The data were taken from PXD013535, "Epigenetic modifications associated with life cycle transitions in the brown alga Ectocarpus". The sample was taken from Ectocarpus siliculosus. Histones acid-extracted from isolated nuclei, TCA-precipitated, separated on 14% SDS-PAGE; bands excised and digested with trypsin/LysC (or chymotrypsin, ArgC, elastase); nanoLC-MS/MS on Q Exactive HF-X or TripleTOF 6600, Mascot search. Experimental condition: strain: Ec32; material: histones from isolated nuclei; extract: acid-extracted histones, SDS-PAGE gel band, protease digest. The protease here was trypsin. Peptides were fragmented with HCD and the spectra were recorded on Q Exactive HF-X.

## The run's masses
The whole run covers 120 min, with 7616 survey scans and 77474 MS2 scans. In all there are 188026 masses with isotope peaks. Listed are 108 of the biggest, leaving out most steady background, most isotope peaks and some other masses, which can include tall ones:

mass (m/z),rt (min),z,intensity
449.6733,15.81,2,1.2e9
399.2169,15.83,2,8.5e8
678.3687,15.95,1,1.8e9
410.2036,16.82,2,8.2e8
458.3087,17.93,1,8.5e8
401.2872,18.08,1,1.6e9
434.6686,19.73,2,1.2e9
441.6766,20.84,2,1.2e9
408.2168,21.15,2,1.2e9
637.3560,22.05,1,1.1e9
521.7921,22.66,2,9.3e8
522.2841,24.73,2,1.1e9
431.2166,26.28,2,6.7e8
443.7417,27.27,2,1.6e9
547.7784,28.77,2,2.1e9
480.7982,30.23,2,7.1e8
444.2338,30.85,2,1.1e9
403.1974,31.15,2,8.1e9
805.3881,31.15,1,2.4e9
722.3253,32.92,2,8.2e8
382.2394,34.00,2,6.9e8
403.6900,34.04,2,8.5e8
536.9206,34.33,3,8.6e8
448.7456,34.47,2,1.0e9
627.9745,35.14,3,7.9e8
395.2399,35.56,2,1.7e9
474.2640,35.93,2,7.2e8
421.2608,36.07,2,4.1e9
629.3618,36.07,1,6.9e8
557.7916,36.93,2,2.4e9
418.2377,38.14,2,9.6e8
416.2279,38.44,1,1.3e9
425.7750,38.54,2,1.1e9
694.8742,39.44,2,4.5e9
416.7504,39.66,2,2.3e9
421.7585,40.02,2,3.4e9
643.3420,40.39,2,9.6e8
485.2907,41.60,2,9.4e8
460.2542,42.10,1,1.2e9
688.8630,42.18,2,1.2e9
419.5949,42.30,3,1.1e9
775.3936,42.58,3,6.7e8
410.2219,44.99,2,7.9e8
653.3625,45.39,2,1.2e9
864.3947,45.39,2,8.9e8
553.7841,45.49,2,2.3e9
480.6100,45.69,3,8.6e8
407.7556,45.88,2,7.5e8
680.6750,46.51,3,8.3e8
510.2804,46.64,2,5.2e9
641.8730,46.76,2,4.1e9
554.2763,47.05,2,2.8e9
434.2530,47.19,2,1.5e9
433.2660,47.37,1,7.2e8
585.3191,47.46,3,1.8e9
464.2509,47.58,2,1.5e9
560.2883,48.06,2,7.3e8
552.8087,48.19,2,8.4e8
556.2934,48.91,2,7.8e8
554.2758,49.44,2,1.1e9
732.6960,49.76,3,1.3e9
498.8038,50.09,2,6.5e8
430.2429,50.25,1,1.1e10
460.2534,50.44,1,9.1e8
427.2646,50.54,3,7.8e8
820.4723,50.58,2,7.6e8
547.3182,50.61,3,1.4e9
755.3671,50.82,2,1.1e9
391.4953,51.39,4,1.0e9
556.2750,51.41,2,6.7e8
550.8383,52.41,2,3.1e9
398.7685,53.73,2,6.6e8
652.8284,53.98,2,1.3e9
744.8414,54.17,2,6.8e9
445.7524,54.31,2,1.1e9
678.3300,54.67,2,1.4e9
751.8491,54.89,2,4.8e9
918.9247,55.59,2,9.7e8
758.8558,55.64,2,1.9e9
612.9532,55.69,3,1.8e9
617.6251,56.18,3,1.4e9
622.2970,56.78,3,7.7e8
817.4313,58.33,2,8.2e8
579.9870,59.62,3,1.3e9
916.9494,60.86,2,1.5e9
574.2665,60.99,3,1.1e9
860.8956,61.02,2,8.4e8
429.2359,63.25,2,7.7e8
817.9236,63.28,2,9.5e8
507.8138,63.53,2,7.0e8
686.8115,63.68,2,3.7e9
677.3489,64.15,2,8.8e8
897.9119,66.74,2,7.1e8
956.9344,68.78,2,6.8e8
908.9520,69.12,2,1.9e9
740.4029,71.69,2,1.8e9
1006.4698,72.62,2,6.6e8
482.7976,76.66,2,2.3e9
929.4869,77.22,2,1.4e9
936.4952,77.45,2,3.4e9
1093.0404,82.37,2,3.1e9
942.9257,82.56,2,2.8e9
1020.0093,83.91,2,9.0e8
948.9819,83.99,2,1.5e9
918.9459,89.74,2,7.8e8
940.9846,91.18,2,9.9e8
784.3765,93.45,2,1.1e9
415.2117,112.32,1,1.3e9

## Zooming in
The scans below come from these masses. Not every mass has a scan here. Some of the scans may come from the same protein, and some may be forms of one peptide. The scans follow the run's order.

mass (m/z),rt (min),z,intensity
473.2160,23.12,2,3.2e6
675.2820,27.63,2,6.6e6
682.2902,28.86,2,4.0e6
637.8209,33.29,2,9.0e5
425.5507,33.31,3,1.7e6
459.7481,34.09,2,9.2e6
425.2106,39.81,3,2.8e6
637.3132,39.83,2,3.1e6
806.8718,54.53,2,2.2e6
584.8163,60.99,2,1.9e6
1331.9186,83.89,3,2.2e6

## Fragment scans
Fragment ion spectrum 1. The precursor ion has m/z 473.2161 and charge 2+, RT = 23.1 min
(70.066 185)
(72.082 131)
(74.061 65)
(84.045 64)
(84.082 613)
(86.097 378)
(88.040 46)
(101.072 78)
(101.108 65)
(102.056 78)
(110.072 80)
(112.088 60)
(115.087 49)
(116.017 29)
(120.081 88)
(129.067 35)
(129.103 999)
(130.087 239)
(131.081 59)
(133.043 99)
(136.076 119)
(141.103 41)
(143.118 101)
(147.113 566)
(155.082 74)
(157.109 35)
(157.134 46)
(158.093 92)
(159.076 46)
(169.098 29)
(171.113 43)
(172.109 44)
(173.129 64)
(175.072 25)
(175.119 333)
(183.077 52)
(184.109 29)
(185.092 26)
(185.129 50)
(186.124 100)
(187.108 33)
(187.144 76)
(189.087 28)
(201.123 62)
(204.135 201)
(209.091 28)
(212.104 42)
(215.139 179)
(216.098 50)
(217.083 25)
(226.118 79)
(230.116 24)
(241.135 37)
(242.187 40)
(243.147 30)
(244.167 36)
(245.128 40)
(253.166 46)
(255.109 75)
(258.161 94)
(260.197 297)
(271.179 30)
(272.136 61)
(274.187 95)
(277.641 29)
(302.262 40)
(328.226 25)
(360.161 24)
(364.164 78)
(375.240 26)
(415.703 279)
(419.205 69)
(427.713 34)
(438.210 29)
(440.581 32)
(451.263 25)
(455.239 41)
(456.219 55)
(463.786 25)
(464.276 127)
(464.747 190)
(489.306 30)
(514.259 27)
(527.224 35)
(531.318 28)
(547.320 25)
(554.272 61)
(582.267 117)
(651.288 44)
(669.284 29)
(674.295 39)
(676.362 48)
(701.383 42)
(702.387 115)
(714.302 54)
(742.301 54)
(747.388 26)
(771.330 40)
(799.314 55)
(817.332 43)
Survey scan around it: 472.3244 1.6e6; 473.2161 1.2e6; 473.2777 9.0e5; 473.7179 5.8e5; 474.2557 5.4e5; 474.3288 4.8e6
Putative peptide: DRFYC[Carbamidomethyl]GK
Match confidence: near certain
Peak labels: {"84.082": "imm. K-NH3", "88.040": "a1", "101.108": "imm. K", "112.088": "imm. R-NH3", "120.081": "imm. F", "129.103": "y1-H2O", "130.087": "y1-NH3", "133.043": "imm. C(cam)", "136.076": "imm. Y", "147.113": "y1", "186.124": "y2-H2O", "187.108": "y2-NH3", "204.135": "y2", "255.109": "b2-NH3", "272.136": "b2", "364.164": "y3", "415.703": "y6(2+)", "419.205": "b3", "527.224": "y4", "554.272": "a4", "582.267": "b4", "674.295": "y5", "714.302": "a5", "742.301": "b5", "771.330": "a6", "799.314": "b6"}

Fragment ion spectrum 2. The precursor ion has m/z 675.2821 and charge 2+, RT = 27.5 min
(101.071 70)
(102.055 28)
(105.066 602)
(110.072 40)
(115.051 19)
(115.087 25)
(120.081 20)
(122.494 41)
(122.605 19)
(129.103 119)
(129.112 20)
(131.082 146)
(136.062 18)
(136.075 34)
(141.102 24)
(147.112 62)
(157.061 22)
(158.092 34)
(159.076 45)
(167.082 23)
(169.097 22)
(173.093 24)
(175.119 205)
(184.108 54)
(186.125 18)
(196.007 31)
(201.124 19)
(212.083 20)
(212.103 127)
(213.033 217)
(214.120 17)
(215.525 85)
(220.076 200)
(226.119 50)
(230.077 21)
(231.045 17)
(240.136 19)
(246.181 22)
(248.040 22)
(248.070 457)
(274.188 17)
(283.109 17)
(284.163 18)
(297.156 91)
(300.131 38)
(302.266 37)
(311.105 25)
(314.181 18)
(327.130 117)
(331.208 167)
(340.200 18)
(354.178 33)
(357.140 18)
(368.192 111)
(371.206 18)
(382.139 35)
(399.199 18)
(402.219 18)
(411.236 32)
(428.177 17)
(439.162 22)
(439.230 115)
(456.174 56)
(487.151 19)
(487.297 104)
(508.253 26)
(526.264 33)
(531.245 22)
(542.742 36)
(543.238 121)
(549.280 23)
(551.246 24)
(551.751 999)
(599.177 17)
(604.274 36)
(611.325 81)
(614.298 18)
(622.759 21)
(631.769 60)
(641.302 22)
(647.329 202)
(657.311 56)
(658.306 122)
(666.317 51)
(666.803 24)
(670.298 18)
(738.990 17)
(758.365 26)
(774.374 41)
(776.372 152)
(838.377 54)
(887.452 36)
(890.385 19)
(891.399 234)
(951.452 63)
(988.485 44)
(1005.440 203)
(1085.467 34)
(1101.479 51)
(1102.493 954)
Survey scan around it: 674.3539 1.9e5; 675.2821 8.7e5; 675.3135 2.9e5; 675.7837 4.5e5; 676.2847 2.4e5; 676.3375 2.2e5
Putative peptide: SC[Carbamidomethyl]PNDEC[Carbamidomethyl]GVGVR
Match confidence: near certain
Peak labels: {"102.055": "imm. E", "129.112": "imm. R", "158.092": "y1-NH3", "175.119": "y1", "184.108": "internal-PN-CO", "212.103": "internal-PN", "214.120": "internal-GVG", "220.076": "a2", "230.077": "internal-ND", "248.070": "b2", "274.188": "y2", "314.181": "y3-NH3", "327.130": "internal-PND", "331.208": "y3", "456.174": "internal-PNDE", "487.297": "y5", "542.742": "y10-H2O(2+)", "543.238": "y10-NH3(2+)", "551.751": "y10(2+)", "622.759": "y11-H2O(2+)", "631.769": "y11(2+)", "647.329": "y6", "758.365": "y7-H2O", "776.372": "y7", "891.399": "y8", "1005.440": "y9", "1085.467": "y10-NH3", "1102.493": "y10"}

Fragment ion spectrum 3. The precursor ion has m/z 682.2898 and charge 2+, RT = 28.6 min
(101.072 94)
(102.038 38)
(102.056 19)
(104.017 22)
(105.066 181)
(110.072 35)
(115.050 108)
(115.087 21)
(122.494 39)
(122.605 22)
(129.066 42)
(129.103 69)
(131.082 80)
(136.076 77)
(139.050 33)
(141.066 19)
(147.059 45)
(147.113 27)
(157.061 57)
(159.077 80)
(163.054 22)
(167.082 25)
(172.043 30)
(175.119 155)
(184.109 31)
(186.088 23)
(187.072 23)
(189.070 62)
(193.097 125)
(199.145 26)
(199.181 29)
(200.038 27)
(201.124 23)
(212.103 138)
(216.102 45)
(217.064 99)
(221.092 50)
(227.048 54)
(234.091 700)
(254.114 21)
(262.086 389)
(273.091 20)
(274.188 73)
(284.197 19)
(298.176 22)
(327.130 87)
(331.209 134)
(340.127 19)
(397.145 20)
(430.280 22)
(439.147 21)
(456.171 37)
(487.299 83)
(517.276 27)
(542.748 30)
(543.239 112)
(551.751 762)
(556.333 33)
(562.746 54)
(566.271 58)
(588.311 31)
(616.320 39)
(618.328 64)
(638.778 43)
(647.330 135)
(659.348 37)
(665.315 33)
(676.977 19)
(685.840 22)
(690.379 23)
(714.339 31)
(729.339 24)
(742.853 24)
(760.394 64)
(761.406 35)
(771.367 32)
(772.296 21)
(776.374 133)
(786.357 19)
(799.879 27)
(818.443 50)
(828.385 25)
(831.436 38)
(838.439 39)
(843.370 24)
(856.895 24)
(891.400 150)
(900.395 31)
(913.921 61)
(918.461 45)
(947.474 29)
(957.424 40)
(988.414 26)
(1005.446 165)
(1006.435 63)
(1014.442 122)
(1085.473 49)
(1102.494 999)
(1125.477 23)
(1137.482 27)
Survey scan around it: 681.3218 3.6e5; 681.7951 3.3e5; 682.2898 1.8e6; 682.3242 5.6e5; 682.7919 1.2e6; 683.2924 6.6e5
Against scan 2, this peptide measures about 14.02 Da heavier. Shared peaks include that scan's y3, y5, y6, y7, y8, y9, y10 and y10(2+). Moved by the same mass, divided by the ion's charge: that scan's b2 to 262.086, y11(2+) to 638.778.
Putative peptide: SC[Propionamide]PNDEC[Carbamidomethyl]GVGVR
Match confidence: very likely
Peak labels: {"102.056": "imm. E", "175.119": "y1", "184.109": "internal-PN-CO", "212.103": "internal-PN", "234.091": "a2", "262.086": "b2", "274.188": "y2", "327.130": "internal-PND", "331.209": "y3", "430.280": "y4", "456.171": "internal-PNDE", "487.299": "y5", "542.748": "y10-H2O(2+)", "543.239": "y10-NH3(2+)", "551.751": "y10(2+)", "638.778": "y11(2+)", "647.330": "y6", "776.374": "y7", "891.400": "y8", "988.414": "y9-NH3", "1005.446": "y9", "1085.473": "y10-NH3", "1102.494": "y10"}

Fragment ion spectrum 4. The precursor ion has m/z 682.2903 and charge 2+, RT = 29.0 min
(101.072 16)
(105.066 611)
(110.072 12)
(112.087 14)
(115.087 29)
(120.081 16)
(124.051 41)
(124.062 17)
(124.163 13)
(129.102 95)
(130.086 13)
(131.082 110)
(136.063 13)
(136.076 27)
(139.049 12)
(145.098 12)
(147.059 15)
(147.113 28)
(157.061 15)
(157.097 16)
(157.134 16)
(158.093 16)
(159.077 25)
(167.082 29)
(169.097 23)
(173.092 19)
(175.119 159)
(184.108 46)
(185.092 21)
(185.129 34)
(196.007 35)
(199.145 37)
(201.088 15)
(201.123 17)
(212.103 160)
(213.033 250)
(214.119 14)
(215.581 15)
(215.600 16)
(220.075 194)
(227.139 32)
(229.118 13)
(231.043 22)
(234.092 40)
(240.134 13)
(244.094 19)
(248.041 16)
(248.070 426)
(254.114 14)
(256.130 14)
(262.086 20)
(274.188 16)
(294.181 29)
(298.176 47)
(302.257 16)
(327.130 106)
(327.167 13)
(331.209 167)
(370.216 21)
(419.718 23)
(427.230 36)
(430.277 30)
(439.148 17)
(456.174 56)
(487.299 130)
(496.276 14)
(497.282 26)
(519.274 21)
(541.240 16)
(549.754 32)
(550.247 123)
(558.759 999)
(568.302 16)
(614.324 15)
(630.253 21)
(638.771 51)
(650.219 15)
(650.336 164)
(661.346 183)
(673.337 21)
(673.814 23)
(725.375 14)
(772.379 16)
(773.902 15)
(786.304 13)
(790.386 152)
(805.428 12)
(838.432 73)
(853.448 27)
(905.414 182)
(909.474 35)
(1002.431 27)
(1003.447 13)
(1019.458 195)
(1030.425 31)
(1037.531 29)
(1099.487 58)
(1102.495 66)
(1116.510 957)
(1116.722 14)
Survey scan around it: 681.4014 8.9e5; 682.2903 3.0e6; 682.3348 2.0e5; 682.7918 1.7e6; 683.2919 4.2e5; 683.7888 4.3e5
Same precursor as scan 3 and at about the same time. A modification may sit on another residue here, which would move the fragments between the two sites. Recurring here: that scan's y1, y2, y3, y4, y5 and y11(2+).
Putative peptide: SC[Carbamidomethyl]PNDEC[Propionamide]GVGVR
Match confidence: very likely
Peak labels: {"112.087": "imm. R-NH3", "129.102": "internal-GV-CO", "157.097": "internal-GV", "158.093": "y1-NH3", "175.119": "y1", "184.108": "internal-PN-CO", "212.103": "internal-PN", "214.119": "internal-GVG", "220.075": "a2", "248.070": "b2", "274.188": "y2", "327.130": "internal-PND", "331.209": "y3", "430.277": "y4", "456.174": "internal-PNDE", "487.299": "y5", "549.754": "y10-H2O(2+)", "550.247": "y10-NH3(2+)", "558.759": "y10(2+)", "638.771": "y11(2+)", "661.346": "y6", "772.379": "y7-H2O", "790.386": "y7", "905.414": "y8", "1002.431": "y9-NH3", "1019.458": "y9", "1099.487": "y10-NH3", "1116.510": "y10"}

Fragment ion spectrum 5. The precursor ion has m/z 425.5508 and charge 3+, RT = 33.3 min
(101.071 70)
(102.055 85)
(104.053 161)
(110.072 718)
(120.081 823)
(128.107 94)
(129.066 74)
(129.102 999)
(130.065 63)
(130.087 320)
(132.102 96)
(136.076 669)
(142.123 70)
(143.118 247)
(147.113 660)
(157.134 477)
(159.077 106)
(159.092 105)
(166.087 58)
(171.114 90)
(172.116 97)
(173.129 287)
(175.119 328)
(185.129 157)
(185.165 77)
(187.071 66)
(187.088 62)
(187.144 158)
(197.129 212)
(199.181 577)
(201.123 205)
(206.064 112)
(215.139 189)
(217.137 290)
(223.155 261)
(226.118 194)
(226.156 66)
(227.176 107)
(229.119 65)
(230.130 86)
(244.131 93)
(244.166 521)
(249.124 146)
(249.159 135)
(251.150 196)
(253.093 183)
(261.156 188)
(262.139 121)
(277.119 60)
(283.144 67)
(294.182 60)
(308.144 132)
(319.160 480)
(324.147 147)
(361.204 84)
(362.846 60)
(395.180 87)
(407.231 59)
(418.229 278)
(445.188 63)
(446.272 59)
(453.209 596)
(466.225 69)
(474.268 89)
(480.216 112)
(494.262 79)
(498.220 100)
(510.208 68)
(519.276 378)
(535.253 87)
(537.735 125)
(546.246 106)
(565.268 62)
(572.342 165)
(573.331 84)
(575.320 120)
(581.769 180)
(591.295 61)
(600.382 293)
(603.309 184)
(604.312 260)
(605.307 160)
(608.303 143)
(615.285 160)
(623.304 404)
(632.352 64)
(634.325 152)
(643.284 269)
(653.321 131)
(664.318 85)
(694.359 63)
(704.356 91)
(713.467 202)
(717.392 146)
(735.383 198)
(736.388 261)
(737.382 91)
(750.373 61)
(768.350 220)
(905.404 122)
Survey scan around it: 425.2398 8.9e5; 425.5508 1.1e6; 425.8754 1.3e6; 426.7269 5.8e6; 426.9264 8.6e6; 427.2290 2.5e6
Putative peptide: AVHDGYLTVGDK
Match confidence: near certain
Peak labels: {"110.072": "imm. H", "129.102": "y1-H2O", "130.087": "y1-NH3", "136.076": "imm. Y", "143.118": "a2", "147.113": "y1", "171.114": "b2", "244.131": "y2-H2O", "262.139": "y2", "319.160": "y3", "418.229": "y4", "480.216": "b5", "519.276": "y5", "615.285": "a6", "632.352": "y6", "643.284": "b6"}

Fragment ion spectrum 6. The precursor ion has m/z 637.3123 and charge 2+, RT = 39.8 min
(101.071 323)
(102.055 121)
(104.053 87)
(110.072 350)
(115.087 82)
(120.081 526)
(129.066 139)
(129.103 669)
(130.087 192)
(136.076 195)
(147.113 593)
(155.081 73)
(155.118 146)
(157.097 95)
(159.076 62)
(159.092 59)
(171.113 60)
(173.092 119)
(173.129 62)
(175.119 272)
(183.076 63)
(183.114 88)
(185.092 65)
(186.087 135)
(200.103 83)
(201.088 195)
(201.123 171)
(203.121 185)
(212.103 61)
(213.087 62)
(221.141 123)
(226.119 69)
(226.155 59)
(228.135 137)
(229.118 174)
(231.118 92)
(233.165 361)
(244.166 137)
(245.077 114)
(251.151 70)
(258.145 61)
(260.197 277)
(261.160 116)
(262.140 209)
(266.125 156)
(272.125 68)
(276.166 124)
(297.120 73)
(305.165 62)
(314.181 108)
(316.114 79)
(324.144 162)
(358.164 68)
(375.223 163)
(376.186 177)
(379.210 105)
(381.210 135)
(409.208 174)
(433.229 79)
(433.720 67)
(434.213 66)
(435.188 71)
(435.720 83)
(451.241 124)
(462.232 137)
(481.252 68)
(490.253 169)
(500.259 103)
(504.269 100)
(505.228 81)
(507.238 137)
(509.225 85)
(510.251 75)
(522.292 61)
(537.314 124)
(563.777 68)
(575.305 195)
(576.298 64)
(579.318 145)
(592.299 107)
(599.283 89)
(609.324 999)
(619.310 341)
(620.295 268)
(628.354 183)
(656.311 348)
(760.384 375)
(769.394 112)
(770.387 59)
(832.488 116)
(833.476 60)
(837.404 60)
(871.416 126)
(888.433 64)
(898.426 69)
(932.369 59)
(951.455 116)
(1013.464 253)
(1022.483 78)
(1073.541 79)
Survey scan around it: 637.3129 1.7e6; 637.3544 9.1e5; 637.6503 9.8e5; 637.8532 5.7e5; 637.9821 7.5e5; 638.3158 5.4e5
Putative peptide: FLDEIGHGETR
Match confidence: near certain
Peak labels: {"102.055": "imm. E", "110.072": "imm. H", "120.081": "imm. F", "175.119": "y1", "233.165": "a2", "261.160": "b2", "276.166": "y2", "376.186": "b3", "462.232": "y4", "505.228": "b4", "507.238": "y9(2+)", "563.777": "y10(2+)", "656.311": "y6", "769.394": "y7", "1013.464": "y9"}

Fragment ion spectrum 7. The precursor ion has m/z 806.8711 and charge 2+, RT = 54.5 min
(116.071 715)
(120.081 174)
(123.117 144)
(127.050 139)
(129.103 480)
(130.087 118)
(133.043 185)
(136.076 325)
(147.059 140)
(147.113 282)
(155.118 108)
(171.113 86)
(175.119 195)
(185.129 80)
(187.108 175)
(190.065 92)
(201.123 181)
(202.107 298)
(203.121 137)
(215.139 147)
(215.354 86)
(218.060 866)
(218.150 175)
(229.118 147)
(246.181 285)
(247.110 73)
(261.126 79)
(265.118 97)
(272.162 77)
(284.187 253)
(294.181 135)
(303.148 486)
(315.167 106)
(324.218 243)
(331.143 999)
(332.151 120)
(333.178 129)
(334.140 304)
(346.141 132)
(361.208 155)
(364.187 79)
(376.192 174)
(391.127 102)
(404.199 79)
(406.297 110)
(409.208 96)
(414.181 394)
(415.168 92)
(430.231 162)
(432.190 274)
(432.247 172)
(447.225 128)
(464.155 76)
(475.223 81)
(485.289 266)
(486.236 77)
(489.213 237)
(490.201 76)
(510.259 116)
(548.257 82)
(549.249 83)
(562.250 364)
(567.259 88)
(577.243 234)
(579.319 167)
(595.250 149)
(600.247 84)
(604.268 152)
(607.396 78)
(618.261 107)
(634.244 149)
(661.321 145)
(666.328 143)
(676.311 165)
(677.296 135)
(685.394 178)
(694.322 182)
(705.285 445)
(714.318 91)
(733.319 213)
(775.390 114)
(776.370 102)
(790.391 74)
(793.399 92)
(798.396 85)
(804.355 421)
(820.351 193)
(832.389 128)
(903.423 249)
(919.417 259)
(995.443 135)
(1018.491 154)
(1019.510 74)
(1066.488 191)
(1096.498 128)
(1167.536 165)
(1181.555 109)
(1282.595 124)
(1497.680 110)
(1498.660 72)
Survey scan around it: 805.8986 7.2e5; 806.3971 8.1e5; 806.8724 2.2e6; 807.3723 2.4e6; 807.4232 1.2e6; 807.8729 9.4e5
Putative peptide: C[Carbamidomethyl]GLTYVVSEC[Propionamide]KDAP
Match confidence: very likely
Peak labels: {"116.071": "y1", "133.043": "a1", "136.076": "imm. Y", "187.108": "y2", "190.065": "a2", "218.060": "b2", "272.162": "internal-GLT", "303.148": "a3", "315.167": "internal-KDA", "331.143": "b3", "364.187": "internal-TYV", "391.127": "internal-SEC[Propionamide]", "404.199": "a4", "414.181": "b4-H2O", "430.231": "y4", "432.190": "b4", "489.213": "internal-C[Propionamide]KDA", "567.259": "a5", "577.243": "b5-H2O", "595.250": "b5", "604.268": "y5", "666.328": "a6", "676.311": "b6-H2O", "694.322": "b6", "733.319": "y6", "775.390": "b7-H2O", "793.399": "b7", "820.351": "y7", "919.417": "y8", "1018.491": "y9", "1181.555": "y10", "1282.595": "y11", "1497.680": "b13"}

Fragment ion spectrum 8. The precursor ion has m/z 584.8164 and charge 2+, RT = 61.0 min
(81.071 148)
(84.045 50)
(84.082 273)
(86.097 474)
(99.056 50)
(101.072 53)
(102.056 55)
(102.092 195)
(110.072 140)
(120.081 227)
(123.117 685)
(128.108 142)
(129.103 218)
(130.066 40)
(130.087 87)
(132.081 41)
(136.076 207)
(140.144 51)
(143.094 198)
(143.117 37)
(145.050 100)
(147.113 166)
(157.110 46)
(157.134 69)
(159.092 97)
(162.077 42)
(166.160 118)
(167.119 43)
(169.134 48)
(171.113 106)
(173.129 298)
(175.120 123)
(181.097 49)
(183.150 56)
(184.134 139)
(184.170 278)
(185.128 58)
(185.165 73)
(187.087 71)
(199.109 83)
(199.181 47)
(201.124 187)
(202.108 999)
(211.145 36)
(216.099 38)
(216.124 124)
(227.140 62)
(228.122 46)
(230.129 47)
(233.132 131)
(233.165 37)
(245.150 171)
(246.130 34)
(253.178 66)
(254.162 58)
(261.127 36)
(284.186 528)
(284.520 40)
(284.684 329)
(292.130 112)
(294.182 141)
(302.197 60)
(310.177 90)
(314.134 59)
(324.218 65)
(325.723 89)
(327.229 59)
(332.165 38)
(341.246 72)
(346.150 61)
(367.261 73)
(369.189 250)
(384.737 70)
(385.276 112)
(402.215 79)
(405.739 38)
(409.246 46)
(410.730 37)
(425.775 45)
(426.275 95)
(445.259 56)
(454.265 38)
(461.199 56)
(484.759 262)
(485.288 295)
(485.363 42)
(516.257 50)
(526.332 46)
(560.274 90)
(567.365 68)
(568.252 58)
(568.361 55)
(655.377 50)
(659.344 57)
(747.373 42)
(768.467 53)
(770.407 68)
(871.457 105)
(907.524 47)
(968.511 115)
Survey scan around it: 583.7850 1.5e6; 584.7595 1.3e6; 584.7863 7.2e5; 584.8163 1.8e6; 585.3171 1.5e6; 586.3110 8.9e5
Putative peptide: VTPTDFVVYK
Match confidence: near certain
Peak labels: {"84.082": "imm. K-NH3", "120.081": "imm. F", "129.103": "y1-H2O", "130.087": "y1-NH3", "136.076": "imm. Y", "147.113": "y1", "173.129": "a2", "201.124": "b2", "310.177": "y2", "409.246": "y3", "484.759": "y8(2+)", "655.377": "y5", "770.407": "y6", "871.457": "y7", "968.511": "y8"}

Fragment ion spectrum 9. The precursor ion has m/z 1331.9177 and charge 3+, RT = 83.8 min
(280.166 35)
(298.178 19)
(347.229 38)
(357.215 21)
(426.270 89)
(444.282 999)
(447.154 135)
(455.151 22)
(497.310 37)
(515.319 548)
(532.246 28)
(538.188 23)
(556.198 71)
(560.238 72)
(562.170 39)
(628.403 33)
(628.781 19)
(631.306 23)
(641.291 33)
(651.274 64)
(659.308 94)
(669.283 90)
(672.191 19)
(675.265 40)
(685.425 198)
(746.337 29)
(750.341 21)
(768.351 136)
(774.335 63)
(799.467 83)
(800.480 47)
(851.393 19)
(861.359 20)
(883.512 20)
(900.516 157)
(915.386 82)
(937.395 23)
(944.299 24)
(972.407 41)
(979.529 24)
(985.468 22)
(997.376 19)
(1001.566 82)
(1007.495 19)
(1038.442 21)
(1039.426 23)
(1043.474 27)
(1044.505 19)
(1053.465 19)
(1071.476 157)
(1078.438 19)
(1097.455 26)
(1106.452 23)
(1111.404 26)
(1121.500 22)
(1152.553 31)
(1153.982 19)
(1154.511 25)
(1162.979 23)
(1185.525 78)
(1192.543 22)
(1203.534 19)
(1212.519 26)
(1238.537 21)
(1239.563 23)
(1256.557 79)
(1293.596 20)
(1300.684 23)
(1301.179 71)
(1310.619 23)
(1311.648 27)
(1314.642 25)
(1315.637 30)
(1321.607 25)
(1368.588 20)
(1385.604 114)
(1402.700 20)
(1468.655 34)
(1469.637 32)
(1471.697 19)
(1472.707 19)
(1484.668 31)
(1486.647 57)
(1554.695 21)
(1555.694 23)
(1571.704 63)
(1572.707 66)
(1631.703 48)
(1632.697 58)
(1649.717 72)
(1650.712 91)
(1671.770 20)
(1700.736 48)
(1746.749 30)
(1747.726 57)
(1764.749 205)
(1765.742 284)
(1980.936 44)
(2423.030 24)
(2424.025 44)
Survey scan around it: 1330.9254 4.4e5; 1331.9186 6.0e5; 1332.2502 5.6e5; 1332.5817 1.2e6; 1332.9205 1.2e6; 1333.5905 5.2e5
Putative peptide: no peptide assigned

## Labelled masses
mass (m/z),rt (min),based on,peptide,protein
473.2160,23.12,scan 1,DRFYC[Carbamidomethyl]GK,Ubiquitin (D8LS65)
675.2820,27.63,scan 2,SC[Carbamidomethyl]PNDEC[Carbamidomethyl]GVGVR,Ubiquitin (D8LS65)
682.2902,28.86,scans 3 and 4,SC[Carbamidomethyl]PNDEC[Propionamide]GVGVR,Ubiquitin (D8LS65)
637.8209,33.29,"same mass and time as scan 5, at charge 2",AVHDGYLTVGDK,Uncharacterized protein (D8LGH5)
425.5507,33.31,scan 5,AVHDGYLTVGDK,Uncharacterized protein (D8LGH5)
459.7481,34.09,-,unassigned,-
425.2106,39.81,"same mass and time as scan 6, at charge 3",FLDEIGHGETR,Uncharacterized protein (D8LGH5)
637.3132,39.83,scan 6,FLDEIGHGETR,Uncharacterized protein (D8LGH5)
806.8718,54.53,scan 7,C[Carbamidomethyl]GLTYVVSEC[Propionamide]KDAP,Ubiquitin (D8LS65)
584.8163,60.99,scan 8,VTPTDFVVYK,Uncharacterized protein (D8LGH5)
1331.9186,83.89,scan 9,unassigned,-

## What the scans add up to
- Scans 1, 2, 3, 4 and 7: 3 peptides of Ubiquitin (Esi_0070_0049, D8LS65). These scans cover residues 92-103 and 109-129 of its 129 residues.
- Scans 5, 6 and 8: 3 peptides of Uncharacterized protein (Esi_0167_0080, D8LGH5). These scans cover residues 39-49, 117-126 and 138-149 of its 316 residues.